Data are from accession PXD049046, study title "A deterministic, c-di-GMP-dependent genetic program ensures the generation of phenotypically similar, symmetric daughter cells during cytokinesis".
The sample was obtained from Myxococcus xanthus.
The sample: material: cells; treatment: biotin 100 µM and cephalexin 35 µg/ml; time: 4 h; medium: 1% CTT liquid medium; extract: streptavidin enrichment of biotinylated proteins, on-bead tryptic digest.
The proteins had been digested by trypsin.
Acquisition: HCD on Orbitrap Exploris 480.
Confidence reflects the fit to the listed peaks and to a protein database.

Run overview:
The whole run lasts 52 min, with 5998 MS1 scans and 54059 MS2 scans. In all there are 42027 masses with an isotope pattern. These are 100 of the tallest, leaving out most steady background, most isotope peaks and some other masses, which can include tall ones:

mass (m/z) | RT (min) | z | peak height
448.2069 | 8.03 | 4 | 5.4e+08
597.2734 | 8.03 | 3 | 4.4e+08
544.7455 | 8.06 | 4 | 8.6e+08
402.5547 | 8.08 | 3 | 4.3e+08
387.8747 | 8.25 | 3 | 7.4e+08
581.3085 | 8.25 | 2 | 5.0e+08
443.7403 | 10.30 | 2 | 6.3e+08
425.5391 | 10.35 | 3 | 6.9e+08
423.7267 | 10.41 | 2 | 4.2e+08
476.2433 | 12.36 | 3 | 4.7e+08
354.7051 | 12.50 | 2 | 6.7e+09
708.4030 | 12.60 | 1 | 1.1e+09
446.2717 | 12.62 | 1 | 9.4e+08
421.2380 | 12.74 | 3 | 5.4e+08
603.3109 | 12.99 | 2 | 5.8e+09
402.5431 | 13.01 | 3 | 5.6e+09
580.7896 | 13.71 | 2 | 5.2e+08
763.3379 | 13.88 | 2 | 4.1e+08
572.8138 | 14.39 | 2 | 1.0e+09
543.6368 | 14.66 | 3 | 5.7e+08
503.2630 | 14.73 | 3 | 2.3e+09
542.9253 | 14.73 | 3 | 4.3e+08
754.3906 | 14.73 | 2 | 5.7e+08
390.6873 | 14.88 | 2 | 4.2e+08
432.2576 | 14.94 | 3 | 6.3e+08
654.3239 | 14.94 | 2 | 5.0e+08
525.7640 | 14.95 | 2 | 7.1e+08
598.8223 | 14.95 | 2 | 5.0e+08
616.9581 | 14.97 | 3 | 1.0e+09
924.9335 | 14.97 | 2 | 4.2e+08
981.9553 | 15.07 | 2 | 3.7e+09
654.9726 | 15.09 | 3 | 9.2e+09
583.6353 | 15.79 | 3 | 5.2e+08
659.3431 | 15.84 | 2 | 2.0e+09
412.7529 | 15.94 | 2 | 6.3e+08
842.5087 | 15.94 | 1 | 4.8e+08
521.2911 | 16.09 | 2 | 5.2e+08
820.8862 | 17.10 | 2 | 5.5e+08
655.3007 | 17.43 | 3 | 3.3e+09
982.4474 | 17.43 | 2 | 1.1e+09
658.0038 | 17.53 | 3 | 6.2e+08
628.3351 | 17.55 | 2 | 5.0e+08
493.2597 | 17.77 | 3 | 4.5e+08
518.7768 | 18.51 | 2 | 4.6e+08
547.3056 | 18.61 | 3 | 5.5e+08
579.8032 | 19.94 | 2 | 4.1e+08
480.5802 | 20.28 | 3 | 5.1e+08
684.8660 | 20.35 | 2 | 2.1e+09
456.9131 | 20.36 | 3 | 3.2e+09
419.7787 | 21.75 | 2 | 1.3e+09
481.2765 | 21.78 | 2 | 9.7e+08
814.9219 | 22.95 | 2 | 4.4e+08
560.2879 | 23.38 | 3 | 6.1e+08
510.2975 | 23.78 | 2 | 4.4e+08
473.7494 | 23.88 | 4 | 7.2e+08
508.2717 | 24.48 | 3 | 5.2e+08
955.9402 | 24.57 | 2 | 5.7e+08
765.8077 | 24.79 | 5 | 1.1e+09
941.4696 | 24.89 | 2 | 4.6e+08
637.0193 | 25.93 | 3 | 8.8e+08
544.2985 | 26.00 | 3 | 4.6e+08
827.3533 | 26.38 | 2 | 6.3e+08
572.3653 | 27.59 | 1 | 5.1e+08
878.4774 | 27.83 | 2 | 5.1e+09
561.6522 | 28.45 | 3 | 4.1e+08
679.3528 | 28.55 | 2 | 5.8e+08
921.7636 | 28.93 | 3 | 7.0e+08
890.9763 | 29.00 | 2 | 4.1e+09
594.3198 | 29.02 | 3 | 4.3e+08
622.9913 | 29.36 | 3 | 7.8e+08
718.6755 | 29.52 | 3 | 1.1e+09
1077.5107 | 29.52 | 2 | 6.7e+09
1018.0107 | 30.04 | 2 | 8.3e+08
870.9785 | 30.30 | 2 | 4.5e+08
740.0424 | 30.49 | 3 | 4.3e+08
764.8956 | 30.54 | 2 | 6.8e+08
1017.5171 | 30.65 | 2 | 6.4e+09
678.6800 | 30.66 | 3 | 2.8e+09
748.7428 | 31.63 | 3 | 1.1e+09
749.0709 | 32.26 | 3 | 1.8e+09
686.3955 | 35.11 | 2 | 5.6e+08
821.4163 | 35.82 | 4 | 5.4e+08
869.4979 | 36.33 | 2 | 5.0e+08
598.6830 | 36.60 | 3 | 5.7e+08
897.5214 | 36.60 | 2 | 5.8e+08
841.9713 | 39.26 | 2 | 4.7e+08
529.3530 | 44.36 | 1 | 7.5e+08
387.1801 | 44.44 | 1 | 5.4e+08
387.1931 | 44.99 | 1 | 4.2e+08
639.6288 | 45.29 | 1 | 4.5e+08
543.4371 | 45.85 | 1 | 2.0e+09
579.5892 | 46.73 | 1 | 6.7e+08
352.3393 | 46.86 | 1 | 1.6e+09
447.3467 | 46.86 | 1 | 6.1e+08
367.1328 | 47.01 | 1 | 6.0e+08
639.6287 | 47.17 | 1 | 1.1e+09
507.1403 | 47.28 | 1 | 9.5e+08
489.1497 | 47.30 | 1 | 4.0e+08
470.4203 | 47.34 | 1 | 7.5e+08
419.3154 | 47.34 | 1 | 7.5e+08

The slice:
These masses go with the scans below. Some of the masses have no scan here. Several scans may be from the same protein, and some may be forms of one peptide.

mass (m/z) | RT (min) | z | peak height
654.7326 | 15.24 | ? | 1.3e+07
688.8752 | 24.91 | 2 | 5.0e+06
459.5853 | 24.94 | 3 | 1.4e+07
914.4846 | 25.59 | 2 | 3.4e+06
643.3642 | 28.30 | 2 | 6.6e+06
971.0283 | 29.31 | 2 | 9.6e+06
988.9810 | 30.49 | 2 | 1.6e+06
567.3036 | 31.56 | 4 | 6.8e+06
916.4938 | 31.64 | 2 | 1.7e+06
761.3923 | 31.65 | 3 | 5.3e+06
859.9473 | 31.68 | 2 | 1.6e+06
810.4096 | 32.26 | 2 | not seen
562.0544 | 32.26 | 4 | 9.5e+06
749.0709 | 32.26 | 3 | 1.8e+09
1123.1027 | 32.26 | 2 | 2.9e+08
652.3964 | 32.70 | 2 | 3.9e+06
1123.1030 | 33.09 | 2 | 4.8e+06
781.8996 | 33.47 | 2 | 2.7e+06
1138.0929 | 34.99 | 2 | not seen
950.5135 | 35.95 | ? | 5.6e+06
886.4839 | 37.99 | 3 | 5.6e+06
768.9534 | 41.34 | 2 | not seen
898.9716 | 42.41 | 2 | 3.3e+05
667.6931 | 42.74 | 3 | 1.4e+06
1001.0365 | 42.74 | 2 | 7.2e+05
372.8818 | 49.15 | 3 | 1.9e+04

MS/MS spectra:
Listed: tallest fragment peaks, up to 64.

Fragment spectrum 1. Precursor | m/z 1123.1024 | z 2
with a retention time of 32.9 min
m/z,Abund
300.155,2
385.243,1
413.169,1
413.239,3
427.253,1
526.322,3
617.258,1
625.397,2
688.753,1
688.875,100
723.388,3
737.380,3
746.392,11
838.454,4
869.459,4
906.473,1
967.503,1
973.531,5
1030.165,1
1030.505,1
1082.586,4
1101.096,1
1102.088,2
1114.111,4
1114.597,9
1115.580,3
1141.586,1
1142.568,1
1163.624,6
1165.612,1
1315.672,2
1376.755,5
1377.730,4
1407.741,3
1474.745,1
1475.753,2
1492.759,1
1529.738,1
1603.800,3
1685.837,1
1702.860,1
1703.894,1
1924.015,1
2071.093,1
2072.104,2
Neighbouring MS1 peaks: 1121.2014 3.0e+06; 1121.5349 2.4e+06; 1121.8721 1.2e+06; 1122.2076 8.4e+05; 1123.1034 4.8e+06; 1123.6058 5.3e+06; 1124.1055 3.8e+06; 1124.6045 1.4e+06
Peptide: VAEILVEN[Deamidated]GRPVEFGQALFR
Confidence in the match: secure, 99%
Also possible: n/a
Protein: Biotin carboxyl carrier protein of acetyl-CoA carboxylase (accB, Q1D0B8)
Labelled peaks: 688.875 y12++, 746.392 y13++, 1114.597 precursor-NH3++, 1163.624 y10+, 1376.755 y12+, 973.531 y17++, 838.454 y7+, 1114.111 precursor-H2O++, 869.459 b8+, 1082.586 b10+, 526.322 b5+, 737.380 y13-H2O++, 1407.741 b13+, 413.239 b4+, 1603.800 y14-NH3+, 300.155 b3+, 2072.104 b19+ isotope, 625.397 b6+, 1475.753 y13-NH3+ isotope, 2071.093 b19+, 967.503 y8+, 1702.860 y15-NH3+, 1474.745 y13-NH3+, 427.253 int(AEIL), 1924.015 b18+, 385.243 a4+

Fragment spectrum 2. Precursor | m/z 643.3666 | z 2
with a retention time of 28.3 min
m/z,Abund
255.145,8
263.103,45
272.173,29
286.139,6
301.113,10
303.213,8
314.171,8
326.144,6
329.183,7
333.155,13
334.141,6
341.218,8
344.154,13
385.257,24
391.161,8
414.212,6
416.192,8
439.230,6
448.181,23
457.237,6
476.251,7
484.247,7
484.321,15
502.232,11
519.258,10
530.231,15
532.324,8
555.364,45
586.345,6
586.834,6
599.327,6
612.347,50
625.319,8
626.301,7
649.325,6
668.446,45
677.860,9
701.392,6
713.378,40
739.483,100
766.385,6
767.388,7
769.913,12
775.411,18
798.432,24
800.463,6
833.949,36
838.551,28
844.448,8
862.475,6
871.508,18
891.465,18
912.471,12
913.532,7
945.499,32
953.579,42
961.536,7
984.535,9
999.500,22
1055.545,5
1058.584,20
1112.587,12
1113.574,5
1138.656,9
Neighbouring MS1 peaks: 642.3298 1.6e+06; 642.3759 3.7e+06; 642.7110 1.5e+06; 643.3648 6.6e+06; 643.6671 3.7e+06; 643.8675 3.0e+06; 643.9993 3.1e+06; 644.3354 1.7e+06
Peptide: FGQDVALAVLPR
Confidence in the match: secure, 99%
Also possible: n/a
Protein: Aminopeptidase (MXAN_6822, Q1CXD4)
Labelled peaks: 739.483 y7+, 555.364 y5+, 668.446 y6+, 953.579 y9+, 272.173 y2+, 838.551 y8+, 385.257 y3+, 448.181 b4+, 484.321 y4+, 530.231 b5-NH3+, 333.155 b3+, 301.113 int(GQD), 1138.656 y11+, 532.324 y10-H2O++, 255.145 y2-NH3+, 286.139 int(DVA)
Further peaks fit a co-eluting peptide: FDAGIAEIISHYPPDRK (3+, m/z 643.67): 263.103 b2+, 303.213 y2+, 334.141 b3+, 391.161 b4+, 612.347 y5+, 775.411 y6+, 912.471 y7+, 999.500 y8+, 1112.587 y9+

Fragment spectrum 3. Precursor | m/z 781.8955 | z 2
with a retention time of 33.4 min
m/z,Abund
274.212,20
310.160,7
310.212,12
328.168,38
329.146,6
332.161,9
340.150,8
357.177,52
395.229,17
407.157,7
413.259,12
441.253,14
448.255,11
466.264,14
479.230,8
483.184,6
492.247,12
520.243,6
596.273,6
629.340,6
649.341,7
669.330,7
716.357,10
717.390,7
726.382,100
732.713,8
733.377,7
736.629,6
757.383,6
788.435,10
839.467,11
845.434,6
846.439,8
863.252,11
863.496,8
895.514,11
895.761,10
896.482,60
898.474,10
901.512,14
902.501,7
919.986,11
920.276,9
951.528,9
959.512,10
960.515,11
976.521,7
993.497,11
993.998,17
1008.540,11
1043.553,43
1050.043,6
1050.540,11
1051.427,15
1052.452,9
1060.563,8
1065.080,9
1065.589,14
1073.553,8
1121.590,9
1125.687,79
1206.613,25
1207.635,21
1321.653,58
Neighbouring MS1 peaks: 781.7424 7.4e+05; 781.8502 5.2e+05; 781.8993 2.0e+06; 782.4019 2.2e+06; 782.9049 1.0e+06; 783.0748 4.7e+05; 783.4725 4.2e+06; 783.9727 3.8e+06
Peptide: LQDYFGLPYAFTK
Confidence in the match: secure, 99%
Also possible: n/a
Protein: Aminopeptidase (MXAN_6822, Q1CXD4)
Labelled peaks: 726.382 y6+, 896.482 y8+, 1321.653 y11+, 357.177 b3+, 1043.553 y9+, 1206.613 y10+, 395.229 y3+, 466.264 y4+, 492.247 a4+, 448.255 y4-H2O+, 839.467 y7+, 716.357 y12-H2O++, 332.161 int(PYA), 479.230 int(PYAF), 340.150 b3-NH3+, 407.157 int(QDY), 629.340 y5+, 520.243 b4+, 483.184 int(DYFG)

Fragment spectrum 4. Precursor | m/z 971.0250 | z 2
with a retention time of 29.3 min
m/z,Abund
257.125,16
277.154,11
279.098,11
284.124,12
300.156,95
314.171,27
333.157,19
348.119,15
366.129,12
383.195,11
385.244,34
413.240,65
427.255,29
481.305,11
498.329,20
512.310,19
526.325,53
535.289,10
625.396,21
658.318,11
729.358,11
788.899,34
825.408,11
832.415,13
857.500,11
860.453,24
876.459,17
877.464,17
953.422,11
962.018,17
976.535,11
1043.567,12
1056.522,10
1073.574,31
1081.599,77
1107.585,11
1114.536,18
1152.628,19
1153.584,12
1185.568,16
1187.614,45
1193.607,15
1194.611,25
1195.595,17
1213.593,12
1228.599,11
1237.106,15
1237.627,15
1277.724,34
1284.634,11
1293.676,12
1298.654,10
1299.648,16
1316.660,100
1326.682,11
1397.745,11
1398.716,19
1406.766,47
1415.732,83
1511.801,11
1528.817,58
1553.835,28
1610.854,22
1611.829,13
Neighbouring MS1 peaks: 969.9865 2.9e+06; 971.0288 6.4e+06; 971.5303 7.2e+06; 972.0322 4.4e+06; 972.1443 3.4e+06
Against scan 1, the neutral mass is about 304.15 Da lighter. Recurring here: that scan's b3+, b4+, b5+ and b6+.
Peptide: VAEILVENGRPVEFGQAL
Confidence in the match: secure, 99%
Also possible: n/a
Protein: Biotin carboxyl carrier protein of acetyl-CoA carboxylase (accB, Q1D0B8)
Labelled peaks: 1316.660 y12+, 300.156 b3+, 1415.732 y13+, 1081.599 b10+, 413.240 b4+, 1528.817 y14+, 526.325 b5+, 1406.766 b13+, 1187.614 y11+, 1277.724 b12+, 385.244 a4+, 1073.574 y10+, 427.255 int(AEIL), 1553.835 b14+, 314.171 y3-NH3+, 860.453 y8+, 1610.854 b15+, 625.396 b6+, 498.329 a5+, 333.157 int(FGQ), 1398.716 y13-NH3+, 877.464 y16-NH3++, 962.018 precursor-H2O++, 257.125 int(GQA), 1299.648 y12-H2O+ isotope, 658.318 int(PVEFGQ), 1511.801 y14-NH3+, 1298.654 y12-H2O+, 535.289 y5+

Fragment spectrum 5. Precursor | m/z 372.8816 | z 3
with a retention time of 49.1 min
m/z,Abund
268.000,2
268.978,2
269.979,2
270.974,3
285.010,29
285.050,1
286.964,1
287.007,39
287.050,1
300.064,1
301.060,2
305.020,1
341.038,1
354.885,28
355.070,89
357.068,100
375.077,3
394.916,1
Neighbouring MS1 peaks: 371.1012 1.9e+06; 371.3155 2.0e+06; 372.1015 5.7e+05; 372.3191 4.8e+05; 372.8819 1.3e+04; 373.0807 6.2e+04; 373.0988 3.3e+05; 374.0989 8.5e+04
Peptide: unassigned

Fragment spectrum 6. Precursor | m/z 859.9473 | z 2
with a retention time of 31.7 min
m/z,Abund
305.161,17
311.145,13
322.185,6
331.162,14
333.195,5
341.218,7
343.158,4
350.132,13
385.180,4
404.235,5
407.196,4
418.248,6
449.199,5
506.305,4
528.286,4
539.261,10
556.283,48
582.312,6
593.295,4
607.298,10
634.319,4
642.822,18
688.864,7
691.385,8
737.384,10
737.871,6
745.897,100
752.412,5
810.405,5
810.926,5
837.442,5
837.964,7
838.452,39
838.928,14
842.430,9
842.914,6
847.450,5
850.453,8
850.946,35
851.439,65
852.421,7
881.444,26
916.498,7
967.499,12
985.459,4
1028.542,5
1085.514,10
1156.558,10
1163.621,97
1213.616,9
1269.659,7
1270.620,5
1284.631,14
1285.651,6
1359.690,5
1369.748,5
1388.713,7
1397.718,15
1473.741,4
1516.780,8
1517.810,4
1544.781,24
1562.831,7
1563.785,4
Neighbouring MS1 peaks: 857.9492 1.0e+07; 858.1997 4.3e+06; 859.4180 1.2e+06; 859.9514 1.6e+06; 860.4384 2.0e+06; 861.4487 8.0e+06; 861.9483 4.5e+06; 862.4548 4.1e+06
Against scan 1, the neutral mass is about 526.31 Da lighter. Shared peaks include scan 1's y7+, y8+, y10+ and y12++. Shifted by that mass: scan 1's b8+ to 343.158 (b3+ here), b10+ to 556.283 (b5+ here), b13+ to 881.444 (b8+ here), b18+ to 1397.718 (b13+ here), b19+ to 1544.781 (b14+ here).
Peptide: VENGRPVEFGQALFR
Confidence in the match: secure, 99%
Also possible: n/a
Protein: Biotin carboxyl carrier protein of acetyl-CoA carboxylase (accB, Q1D0B8)
Labelled peaks: 745.897 y13++, 1163.621 y10+, 851.439 precursor-NH3++, 556.283 b5+, 838.452 y7+, 850.946 precursor-H2O++, 881.444 b8+, 1544.781 b14+, 642.822 b12++, 305.161 y2-NH3+, 1397.718 b13+, 1284.631 b12+, 967.499 y8+, 539.261 b5-NH3+, 737.384 y13-NH3++, 607.298 b11++, 1213.616 b11+, 691.385 y6+, 1516.780 a14+, 688.864 y12++, 582.312 y10++, 322.185 y2+, 418.248 y3-NH3+, 810.405 y14++, 752.412 b7+, 1359.690 y12-NH3+, 343.158 b3+, 528.286 a5+, 506.305 y4+, 1473.741 y13-NH3+

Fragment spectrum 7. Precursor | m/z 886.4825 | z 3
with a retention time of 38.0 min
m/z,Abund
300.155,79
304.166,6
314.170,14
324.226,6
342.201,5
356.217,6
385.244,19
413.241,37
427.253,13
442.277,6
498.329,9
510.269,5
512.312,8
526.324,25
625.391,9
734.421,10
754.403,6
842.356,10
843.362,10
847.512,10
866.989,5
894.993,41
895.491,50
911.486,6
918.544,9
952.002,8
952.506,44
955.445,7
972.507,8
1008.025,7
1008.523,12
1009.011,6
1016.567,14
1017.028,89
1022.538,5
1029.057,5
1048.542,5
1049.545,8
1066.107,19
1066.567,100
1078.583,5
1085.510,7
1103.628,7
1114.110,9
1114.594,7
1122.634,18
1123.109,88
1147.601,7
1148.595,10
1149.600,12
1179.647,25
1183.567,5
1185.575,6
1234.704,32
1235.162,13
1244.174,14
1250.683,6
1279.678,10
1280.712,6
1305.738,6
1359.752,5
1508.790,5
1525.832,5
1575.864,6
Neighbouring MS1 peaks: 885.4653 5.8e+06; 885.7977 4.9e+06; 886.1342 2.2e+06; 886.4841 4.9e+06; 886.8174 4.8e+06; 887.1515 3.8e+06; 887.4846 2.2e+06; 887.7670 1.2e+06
Compared with scan 1, the neutral mass is about 412.24 Da heavier. Shared peaks include scan 1's b3+, b4+, b5+ and b6+. Moved by the same mass, divided by the ion's charge: scan 1's y7+ to 1250.683 (y11+ here), y10+ to 1575.864 (y14+ here), y12++ to 894.993 (y16++ here), y13++ to 952.506 (y17++ here).
Peptide: VAEILVEN[Deamidated]GRPVEFGQALFRIEVA
Confidence in the match: probable, 90%
Also possible: n/a
Protein: Biotin carboxyl carrier protein of acetyl-CoA carboxylase (accB, Q1D0B8)
Labelled peaks: 1066.567 y19++, 1017.028 y18++, 1123.109 y20++, 300.155 b3+, 895.491 y16++ isotope, 952.506 y17++, 894.993 y16++, 413.241 b4+, 526.324 b5+, 1179.647 b11+, 385.244 a4+, 314.170 int(AEI), 1244.174 y22++, 427.253 int(AEIL), 1235.162 b22++, 1008.523 y18-NH3++, 847.512 y7+, 734.421 y6+, 1279.678 y23++, 625.391 b6+, 918.544 y8+, 498.329 a5+, 1114.110 b20++, 1114.594 y20-NH3++, 1008.025 y18-H2O++, 1103.628 y10+, 1575.864 y14+, 356.217 int(EIL), 1250.683 y11+, 342.201 int(LVE)

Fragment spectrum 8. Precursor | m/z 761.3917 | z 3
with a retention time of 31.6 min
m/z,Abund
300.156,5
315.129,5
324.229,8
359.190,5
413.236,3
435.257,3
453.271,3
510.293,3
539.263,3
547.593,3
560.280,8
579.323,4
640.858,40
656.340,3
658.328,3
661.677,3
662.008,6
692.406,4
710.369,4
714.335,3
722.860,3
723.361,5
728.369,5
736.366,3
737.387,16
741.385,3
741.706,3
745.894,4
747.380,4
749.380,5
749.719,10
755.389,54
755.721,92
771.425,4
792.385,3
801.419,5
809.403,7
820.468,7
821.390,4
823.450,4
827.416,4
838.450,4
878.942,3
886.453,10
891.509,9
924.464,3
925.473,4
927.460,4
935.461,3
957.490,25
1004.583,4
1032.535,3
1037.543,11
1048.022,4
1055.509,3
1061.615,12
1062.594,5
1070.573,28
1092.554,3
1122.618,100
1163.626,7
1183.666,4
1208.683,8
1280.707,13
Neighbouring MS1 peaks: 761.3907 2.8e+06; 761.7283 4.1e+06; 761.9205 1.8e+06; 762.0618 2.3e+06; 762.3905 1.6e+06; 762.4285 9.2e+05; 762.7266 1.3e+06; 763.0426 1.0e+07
Peptide: VAEILVENGRPVEFGQALFR and a calcium ion in place of two protons (+37.947 Da), position not fixed by the fragments
Confidence in the match: outside chance, 30%
Also possible: n/a
Protein: Biotin carboxyl carrier protein of acetyl-CoA carboxylase (accB, Q1D0B8), if the peptide is right
Labelled peaks: 755.721 precursor-NH3+++, 755.389 precursor-H2O+++, 737.387 y13-NH3++, 560.280 b10++, 1163.626 y10+, 662.008 y17+++ isotope, 728.369 y19+++, 723.361 b13++ isotope, 300.156 b3+, 1048.022 y18-NH3++, 838.450 y7+, 745.894 y13++, 661.677 y17+++, 935.461 y16++, 878.942 y15++, 413.236 b4+, 714.335 b13-NH3++, 792.385 b7+, 722.860 b13++, 924.464 b17++, 658.328 b12++

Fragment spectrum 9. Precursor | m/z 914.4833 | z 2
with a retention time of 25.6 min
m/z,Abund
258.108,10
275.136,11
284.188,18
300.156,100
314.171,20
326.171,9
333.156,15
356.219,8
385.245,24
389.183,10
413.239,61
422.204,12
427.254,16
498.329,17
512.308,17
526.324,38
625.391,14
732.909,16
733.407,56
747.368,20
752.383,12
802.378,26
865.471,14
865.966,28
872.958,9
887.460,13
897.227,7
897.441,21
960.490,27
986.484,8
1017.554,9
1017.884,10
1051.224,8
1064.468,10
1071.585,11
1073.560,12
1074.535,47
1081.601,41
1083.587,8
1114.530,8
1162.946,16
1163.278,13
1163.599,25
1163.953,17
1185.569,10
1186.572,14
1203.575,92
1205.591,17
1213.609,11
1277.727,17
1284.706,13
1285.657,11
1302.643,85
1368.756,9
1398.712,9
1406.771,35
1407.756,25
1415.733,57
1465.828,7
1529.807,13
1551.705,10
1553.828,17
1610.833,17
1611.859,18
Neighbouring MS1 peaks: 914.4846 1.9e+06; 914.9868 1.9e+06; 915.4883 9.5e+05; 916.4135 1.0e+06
Compared with scan 4, this peptide measures about 113.08 Da lighter. The peaks in common include that scan's b3+, b4+, b5+, b6+, b10+, b12+, b13+ and b14+. Shifted by that mass: scan 4's y5+ to 422.204 (y4+ here), y8+ to 747.368 (y7+ here), y10+ to 960.490 (y9+ here), y11+ to 1074.535 (y10+ here), y12+ to 1203.575 (y11+ here).
Peptide: VAEILVENGRPVEFGQA
Confidence in the match: secure, 99%
Also possible: n/a
Protein: Biotin carboxyl carrier protein of acetyl-CoA carboxylase (accB, Q1D0B8)
Labelled peaks: 300.156 b3+, 1203.575 y11+, 1302.643 y12+, 413.239 b4+, 1415.733 y13+, 1074.535 y10+, 1081.601 b10+, 526.324 b5+, 1406.771 b13+, 960.490 y9+, 385.245 a4+, 747.368 y7+, 314.171 int(AEI), 1553.828 b14+, 1277.727 b12+, 498.329 a5+, 427.254 int(AEIL), 333.156 int(FGQ), 1186.572 y11-H2O+ isotope, 625.391 b6+, 422.204 y4+, 275.136 y3+, 258.108 y3-NH3+, 1185.569 y11-H2O+, 1398.712 y13-NH3+, 326.171 int(PVE), 356.219 int(EIL)

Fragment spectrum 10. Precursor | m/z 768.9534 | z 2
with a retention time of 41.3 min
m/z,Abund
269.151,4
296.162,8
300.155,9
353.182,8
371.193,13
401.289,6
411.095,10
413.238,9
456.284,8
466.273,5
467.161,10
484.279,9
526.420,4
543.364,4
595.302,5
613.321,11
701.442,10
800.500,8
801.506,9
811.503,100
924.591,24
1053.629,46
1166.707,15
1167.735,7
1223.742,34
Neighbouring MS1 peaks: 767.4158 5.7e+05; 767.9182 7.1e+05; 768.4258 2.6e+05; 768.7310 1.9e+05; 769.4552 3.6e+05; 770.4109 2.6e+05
Peptide: EALGIEIPALELLR
Confidence in the match: probable, 90%
Also possible: n/a
Protein: SDR family NAD(P)-dependent oxidoreductase (HNV28_24745, A0A7Y4ILM2)
Labelled peaks: 811.503 y7+, 1053.629 y9+, 1223.742 y11+, 924.591 y8+, 1166.707 y10+, 371.193 b4+, 613.321 b6+, 413.238 int(LGIE), 300.155 int(GIE), 484.279 b5+, 353.182 b4-H2O+, 296.162 b3-H2O+, 456.284 a5+, 401.289 y3+, 466.273 b5-H2O+

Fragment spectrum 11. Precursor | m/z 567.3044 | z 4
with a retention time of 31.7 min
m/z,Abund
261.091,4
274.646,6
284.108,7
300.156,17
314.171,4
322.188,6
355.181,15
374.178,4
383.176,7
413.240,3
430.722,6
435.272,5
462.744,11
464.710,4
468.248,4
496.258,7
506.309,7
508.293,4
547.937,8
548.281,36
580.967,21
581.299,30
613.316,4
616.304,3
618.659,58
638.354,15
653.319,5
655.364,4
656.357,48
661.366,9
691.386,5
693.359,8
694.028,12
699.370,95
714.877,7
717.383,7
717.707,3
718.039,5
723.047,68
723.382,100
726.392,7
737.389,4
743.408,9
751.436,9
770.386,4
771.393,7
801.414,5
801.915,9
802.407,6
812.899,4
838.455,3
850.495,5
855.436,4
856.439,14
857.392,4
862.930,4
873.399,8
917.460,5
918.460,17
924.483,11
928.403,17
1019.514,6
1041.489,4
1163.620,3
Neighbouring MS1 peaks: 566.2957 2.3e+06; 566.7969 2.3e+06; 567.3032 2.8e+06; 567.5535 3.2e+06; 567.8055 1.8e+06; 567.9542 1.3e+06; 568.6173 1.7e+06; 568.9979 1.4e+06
Compared with scan 1, the neutral mass is about 21.00 Da heavier. Shared peaks include scan 1's b3+, b4+, y7+ and y10+.
Peptide: VAEILVENGRPVEFGQALFR with a sodium ion in place of a proton (+21.982 Da) (unlocalised)
Confidence in the match: probable, 90%
Also possible: n/a
Protein: Biotin carboxyl carrier protein of acetyl-CoA carboxylase (accB, Q1D0B8)
Labelled peaks: 723.382 y19+++ isotope, 699.370 y18+++, 723.047 y19+++, 618.659 y16+++, 656.357 y17+++, 581.299 y15+++ isotope, 580.967 y15+++, 300.156 b3+, 547.937 y14+++, 506.309 y4+, 714.877 b13++, 322.188 y2+, 435.272 y3+, 691.386 y6+, 314.171 int(AEI), 737.389 y13-NH3++, 812.899 y14-NH3++, 413.240 b4+, 1163.620 y10+, 838.455 y7+

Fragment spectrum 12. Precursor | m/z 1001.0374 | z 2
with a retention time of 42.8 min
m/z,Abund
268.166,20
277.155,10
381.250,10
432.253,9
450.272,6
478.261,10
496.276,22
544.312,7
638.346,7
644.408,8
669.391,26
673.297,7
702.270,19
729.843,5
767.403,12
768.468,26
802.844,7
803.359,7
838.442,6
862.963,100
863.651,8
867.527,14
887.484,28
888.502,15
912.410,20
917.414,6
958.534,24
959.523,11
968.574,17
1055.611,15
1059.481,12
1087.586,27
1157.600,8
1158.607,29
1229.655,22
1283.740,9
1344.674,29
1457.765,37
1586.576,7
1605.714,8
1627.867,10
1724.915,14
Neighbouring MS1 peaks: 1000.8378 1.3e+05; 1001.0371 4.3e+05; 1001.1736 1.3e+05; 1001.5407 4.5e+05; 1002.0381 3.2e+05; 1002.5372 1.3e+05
Peptide: YLPGILDAAEAGADLVLGSR
Confidence in the match: secure, 99%
Also possible: n/a
Protein: Glycosyl transferase, group 2 family protein (MXAN_4719, Q1D392)
Labelled peaks: 862.963 y18++, 1457.765 y15+, 1158.607 y12+, 1344.674 y14+, 887.484 y9+, 1087.586 y11+, 958.534 y10+, 1229.655 y13+, 496.276 int(PGILD), 268.166 int(LPG), 1724.915 y18+, 381.250 int(LPGI), 277.155 b2+, 1627.867 y17+, 432.253 y4+, 644.408 y6+, 544.312 b5+
Further peaks fit a co-eluting peptide: RDDAEDPIFSDTLELDLSTVVPSLAGPK (3+, m/z 1000.84): 669.391 y7+, 702.270 b6+, 867.527 y9+, 912.410 b8+, 968.574 y10+, 1055.611 y11+, 1059.481 b9+

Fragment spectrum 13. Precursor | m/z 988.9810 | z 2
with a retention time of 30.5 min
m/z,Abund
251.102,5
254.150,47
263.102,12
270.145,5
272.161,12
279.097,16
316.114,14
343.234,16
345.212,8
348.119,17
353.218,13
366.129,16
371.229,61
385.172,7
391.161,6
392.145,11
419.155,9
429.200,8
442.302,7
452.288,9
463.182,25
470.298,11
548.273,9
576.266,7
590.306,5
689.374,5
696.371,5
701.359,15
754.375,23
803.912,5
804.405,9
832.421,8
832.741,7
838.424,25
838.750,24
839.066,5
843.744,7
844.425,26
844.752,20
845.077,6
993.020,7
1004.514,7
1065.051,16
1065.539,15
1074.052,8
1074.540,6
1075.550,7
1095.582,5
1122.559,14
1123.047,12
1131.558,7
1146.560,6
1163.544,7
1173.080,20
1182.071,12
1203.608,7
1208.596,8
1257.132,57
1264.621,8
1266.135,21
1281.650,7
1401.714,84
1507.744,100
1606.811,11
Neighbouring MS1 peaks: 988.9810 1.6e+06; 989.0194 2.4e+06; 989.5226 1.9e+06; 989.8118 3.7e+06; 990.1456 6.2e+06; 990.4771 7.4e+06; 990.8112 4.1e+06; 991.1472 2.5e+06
Peptide: FDEALPTGAASLDVAWTGR
Confidence in the match: probable, 90%
Also possible: n/a
Protein: Aminopeptidase (MXAN_6822, Q1CXD4)
Labelled peaks: 1401.714 y14+, 463.182 b4+, 701.359 y14++, 263.102 b2+, 392.145 b3+, 804.405 y7+, 548.273 a5+, 1203.608 y12+, 1075.550 y10+, 576.266 b5+, 1004.514 y9+, 689.374 y6+, 590.306 y5+
Further peaks fit a co-eluting peptide: ATVVVPEGEASIQGFFPTK (2+, m/z 989.03): 272.161 b3+, 345.212 y3+, 371.229 b4+, 470.298 b5+, 696.371 y6+, 1095.582 y10+, 1281.650 y12+, 1507.744 y14+, 1606.811 y15+

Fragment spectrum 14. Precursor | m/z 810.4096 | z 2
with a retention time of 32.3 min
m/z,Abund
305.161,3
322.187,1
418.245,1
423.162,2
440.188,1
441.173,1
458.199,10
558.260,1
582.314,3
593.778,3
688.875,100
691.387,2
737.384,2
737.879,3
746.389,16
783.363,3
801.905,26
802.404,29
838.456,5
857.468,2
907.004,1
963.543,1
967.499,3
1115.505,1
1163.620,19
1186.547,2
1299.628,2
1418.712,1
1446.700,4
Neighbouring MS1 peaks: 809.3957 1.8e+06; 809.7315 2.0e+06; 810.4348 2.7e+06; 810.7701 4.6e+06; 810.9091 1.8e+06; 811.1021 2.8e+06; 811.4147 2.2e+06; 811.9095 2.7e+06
Compared with scan 6, the neutral mass is about 99.08 Da lighter. The peaks in common include that scan's y2+, y6+, y7+, y8+, y10+, y10++ and y12++.
Peptide: ENGRPVEFGQALFR
Confidence in the match: probable, 90%
Also possible: n/a
Protein: Biotin carboxyl carrier protein of acetyl-CoA carboxylase (accB, Q1D0B8)
Labelled peaks: 688.875 y12++, 802.404 precursor-NH3++ isotope, 801.905 precursor-NH3++, 1163.620 y10+, 838.456 y7+, 305.161 y2-NH3+, 967.499 y8+, 737.879 y13-NH3++ isotope, 582.314 y10++, 737.384 y13-NH3++, 691.387 y6+, 322.187 y2+, 418.245 y3-NH3+, 440.188 b4-NH3+

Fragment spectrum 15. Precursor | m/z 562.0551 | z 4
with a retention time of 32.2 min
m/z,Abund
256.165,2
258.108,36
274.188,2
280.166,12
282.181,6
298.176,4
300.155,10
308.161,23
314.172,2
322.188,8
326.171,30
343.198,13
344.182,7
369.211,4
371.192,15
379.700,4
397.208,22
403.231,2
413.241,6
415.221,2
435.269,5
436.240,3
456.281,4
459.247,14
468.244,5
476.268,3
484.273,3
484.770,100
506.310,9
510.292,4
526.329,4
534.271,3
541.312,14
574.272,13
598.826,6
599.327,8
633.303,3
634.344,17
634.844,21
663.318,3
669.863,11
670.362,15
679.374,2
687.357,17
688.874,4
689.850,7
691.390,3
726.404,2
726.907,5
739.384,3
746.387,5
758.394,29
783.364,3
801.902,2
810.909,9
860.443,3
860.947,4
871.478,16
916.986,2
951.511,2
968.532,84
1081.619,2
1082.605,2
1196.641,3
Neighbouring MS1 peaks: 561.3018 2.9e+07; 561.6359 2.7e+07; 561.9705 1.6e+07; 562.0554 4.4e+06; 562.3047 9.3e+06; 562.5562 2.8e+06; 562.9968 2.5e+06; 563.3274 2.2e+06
Same neutral mass as scan 1, at another charge. The peaks in common include scan 1's b3+, b4+, b5+, y12++ and y13++.
Peptide: VAEILVEN[Deamidated]GRPVEFGQALFR
Confidence in the match: probable, 90%
Also possible: n/a
Protein: Biotin carboxyl carrier protein of acetyl-CoA carboxylase (accB, Q1D0B8)
Labelled peaks: 300.155 b3+, 506.310 y4+, 810.909 y14++, 322.188 y2+, 413.241 b4+, 746.387 y13++, 435.269 y3+, 688.874 y12++, 526.329 b5+, 860.947 y15++ isotope, 860.443 y15++, 691.390 y6+, 916.986 y16++, 801.902 y14-H2O++

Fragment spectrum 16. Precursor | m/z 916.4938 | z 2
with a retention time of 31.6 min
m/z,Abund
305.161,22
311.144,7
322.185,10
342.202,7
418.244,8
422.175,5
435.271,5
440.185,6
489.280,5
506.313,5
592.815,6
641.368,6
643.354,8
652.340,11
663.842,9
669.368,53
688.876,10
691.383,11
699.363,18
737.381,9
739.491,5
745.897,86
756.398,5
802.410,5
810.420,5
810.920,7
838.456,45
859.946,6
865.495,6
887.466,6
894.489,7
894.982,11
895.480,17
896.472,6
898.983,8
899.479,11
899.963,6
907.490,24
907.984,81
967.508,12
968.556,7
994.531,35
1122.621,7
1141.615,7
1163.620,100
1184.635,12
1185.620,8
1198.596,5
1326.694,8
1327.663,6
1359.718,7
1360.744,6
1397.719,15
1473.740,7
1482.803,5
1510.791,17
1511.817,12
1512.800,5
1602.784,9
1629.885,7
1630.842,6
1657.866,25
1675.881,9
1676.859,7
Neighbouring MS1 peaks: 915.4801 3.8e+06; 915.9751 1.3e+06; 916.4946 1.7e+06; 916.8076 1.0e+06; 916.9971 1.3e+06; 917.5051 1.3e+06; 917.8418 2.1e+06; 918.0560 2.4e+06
Compared with scan 6, this peptide measures about 113.09 Da heavier. The peaks in common include scan 6's y4+, y6+, y7+, y8+, y10+, y12++, y13++ and y14++. Shifted by that mass, divided by the ion's charge: that scan's b5+ to 669.368 (b6+ here), b7+ to 865.495 (b8+ here), b8+ to 994.531 (b9+ here), b11+ to 1326.694 (b12+ here), b11++ to 663.842 (b12++ here).
Peptide: LVENGRPVEFGQALFR
Confidence in the match: secure, 99%
Also possible: n/a
Protein: Biotin carboxyl carrier protein of acetyl-CoA carboxylase (accB, Q1D0B8)
Labelled peaks: 1163.620 y10+, 745.897 y13++, 907.984 precursor-NH3++, 669.368 b6+, 838.456 y7+, 994.531 b9+, 1657.866 b15+, 907.490 precursor-H2O++, 305.161 y2-NH3+, 699.363 b13++, 1510.791 b14+, 1397.719 b13+, 967.508 y8+, 691.383 y6+, 652.340 b6-NH3+, 688.876 y12++, 322.185 y2+, 737.381 y13-NH3++, 1602.784 y14-NH3+, 663.842 b12++, 418.244 y3-NH3+, 1326.694 b12+, 1629.885 a15+, 1359.718 y12-NH3+, 342.202 b3+, 810.920 y14++ isotope, 1141.615 b10+, 865.495 b8+, 859.946 y15++, 641.368 a6+, 810.420 y14++, 506.313 y4+, 489.280 y4-NH3+, 435.271 y3+, 1482.803 a14+

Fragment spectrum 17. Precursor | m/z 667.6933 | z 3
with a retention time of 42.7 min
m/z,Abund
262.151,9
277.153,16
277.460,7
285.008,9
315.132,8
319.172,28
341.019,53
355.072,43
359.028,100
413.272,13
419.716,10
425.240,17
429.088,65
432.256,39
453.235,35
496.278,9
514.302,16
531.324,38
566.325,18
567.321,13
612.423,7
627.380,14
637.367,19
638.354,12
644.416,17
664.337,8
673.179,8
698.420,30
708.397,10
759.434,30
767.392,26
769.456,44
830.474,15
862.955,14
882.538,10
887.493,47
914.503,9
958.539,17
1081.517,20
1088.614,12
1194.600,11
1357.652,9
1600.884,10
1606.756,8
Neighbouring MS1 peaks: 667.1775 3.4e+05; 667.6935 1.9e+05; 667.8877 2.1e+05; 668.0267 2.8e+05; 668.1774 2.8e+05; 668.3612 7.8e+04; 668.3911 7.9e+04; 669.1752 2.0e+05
The same neutral mass as scan 12, at another charge and at about the same time. Shared peaks include that scan's b2+, y4+, y6+, y9+, y10+ and y18++.
Peptide: YLPGILDAAEAGADLVLGSR
Confidence in the match: secure, 99%
Also possible: n/a
Protein: Glycosyl transferase, group 2 family protein (MXAN_4719, Q1D392)
Labelled peaks: 887.493 y9+, 432.256 y4+, 531.324 y5+, 759.434 y7+, 319.172 y3+, 644.416 y6+, 958.539 y10+, 277.153 b2+, 514.302 y5-NH3+, 830.474 y8+, 862.955 y18++, 627.380 y6-NH3+, 1357.652 b14+, 914.503 b9+, 262.151 y2+, 496.278 int(PGILD), 664.337 y14-NH3++, 315.132 int(AGAD)

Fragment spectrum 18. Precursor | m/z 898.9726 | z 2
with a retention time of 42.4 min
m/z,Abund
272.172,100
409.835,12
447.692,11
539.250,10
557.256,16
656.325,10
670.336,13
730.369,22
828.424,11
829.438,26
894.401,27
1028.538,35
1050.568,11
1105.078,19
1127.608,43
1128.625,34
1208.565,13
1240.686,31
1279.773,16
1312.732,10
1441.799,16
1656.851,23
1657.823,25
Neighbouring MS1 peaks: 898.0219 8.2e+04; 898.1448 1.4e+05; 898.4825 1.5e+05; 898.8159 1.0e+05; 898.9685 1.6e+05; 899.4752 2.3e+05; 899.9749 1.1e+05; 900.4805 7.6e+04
Peptide: ENIEAIVQAVLETDPR
Confidence in the match: probable, 90%
Also possible: n/a
Protein: Glycosyl transferase, group 2 family protein (MXAN_4719, Q1D392)
Labelled peaks: 272.172 y2+, 1127.608 y10+, 1028.538 y9+, 1240.686 y11+, 829.438 y7+, 730.369 y6+, 557.256 b5+, 670.336 b6+, 539.250 b5-H2O+

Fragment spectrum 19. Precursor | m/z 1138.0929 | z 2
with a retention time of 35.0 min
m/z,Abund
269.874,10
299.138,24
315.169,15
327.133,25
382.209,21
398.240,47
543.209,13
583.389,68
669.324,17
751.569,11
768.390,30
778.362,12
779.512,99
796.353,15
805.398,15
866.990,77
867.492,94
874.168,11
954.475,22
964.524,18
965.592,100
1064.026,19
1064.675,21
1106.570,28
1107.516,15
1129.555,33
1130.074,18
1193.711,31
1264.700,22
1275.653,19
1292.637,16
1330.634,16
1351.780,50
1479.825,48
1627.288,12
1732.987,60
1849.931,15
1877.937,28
Peptide: YYSEPGVQSAEVWPVPVVLR
Confidence in the match: probable, 90%
Also possible: n/a
Protein: Aminopeptidase (MXAN_6822, Q1CXD4)
Labelled peaks: 965.592 y8+, 779.512 y7+, 867.492 y16++ isotope, 866.990 y16++, 583.389 y5+, 1732.987 y16+, 1351.780 y12+, 1479.825 y13+, 1193.711 y10+, 327.133 b2+, 299.138 a2+, 382.209 int(PGVQ), 1064.675 y9+, 796.353 b7+, 315.169 int(VQS), 543.209 b4+

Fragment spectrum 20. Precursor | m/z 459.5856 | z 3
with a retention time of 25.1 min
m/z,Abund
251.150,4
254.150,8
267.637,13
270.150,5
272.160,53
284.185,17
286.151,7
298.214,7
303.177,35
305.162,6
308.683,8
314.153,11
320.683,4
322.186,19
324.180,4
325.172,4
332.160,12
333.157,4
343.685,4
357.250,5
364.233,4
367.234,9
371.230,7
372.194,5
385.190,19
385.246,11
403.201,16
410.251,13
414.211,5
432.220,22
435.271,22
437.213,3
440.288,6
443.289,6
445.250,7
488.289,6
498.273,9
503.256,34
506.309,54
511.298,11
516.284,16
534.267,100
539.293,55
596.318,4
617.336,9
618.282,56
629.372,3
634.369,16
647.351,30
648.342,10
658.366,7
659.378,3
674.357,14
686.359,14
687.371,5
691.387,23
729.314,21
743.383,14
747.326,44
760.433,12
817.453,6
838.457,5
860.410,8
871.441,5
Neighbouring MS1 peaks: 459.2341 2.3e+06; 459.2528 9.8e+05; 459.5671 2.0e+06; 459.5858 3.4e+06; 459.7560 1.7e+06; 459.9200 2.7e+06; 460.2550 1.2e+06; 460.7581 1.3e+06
Compared with scan 14, the neutral mass is about 243.07 Da lighter. Shared peaks include scan 14's y2+, y6+ and y7+.
Peptide: GRPVEFGQALFR
Confidence in the match: secure, 99%
Also possible: n/a
Protein: Biotin carboxyl carrier protein of acetyl-CoA carboxylase (accB, Q1D0B8)
Labelled peaks: 539.293 b5+, 506.309 y4+, 691.387 y6+, 435.271 y3+, 322.186 y2+, 634.369 y5+, 743.383 b7+, 674.357 y6-NH3+, 686.359 b6+, 410.251 b4+, 511.298 a5+, 617.336 y5-NH3+, 658.366 a6+, 305.162 y2-NH3+, 838.457 y7+, 372.194 b7++, 871.441 b8+, 270.150 b5++, 343.685 b6++, 333.157 int(FGQ)

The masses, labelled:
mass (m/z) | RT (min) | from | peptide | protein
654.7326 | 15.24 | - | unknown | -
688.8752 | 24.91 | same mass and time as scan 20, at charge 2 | GRPVEFGQALFR | accB
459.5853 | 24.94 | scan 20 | GRPVEFGQALFR | accB
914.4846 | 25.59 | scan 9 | VAEILVENGRPVEFGQA | accB
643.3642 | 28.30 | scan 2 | FGQDVALAVLPR | Aminopeptidase (Q1CXD4)
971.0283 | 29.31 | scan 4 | VAEILVENGRPVEFGQAL | accB
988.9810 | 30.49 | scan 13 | FDEALPTGAASLDVAWTGR | Aminopeptidase (Q1CXD4)
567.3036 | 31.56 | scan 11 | VAEILVENGRPVEFGQALFR with a sodium ion in place of a proton (+21.982 Da) (unlocalised) | accB
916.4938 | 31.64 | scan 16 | LVENGRPVEFGQALFR | accB
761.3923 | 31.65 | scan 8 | VAEILVENGRPVEFGQALFR, carrying a calcium ion in place of two protons (+37.947 Da) at an undetermined site (only a guess) | accB, if the peptide is right
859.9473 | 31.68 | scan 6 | VENGRPVEFGQALFR | accB
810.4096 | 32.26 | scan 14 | ENGRPVEFGQALFR | accB
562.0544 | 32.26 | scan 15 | VAEILVEN[Deamidated]GRPVEFGQALFR | accB
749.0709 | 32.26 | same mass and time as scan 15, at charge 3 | VAEILVEN[Deamidated]GRPVEFGQALFR | accB
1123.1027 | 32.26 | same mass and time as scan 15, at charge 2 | VAEILVEN[Deamidated]GRPVEFGQALFR | accB
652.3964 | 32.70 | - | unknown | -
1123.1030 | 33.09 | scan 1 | VAEILVEN[Deamidated]GRPVEFGQALFR | accB
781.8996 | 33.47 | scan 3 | LQDYFGLPYAFTK | Aminopeptidase (Q1CXD4)
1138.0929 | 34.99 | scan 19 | YYSEPGVQSAEVWPVPVVLR | Aminopeptidase (Q1CXD4)
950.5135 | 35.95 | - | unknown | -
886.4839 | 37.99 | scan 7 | VAEILVEN[Deamidated]GRPVEFGQALFRIEVA | accB
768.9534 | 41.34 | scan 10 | EALGIEIPALELLR | SDR family NAD(P)-dependent oxidoreductase (A0A7Y4ILM2)
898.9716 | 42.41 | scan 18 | ENIEAIVQAVLETDPR | Glycosyl transferase, group 2 family protein (Q1D392)
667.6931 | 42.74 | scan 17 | YLPGILDAAEAGADLVLGSR | Glycosyl transferase, group 2 family protein (Q1D392)
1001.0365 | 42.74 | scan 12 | YLPGILDAAEAGADLVLGSR | Glycosyl transferase, group 2 family protein (Q1D392)
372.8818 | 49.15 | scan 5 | unknown | -

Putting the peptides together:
- Scans 1, 4, 6, 7, 9, 11, 14, 15, 16 and 20: 8 peptides of Biotin carboxyl carrier protein of acetyl-CoA carboxylase (accB, Q1D0B8). These scans cover residues 176-199 of its 199 residues. Scan 8 may belong here too.
- Scans 2, 3, 13 and 19: 4 peptides of Aminopeptidase (MXAN_6822, Q1CXD4). These scans cover residues 90-108, 225-249 and 466-485 of its 850 residues.
- Scans 12, 17 and 18: 2 peptides of Glycosyl transferase, group 2 family protein (MXAN_4719, Q1D392). These scans cover residues 15-30 and 101-120 of its 234 residues.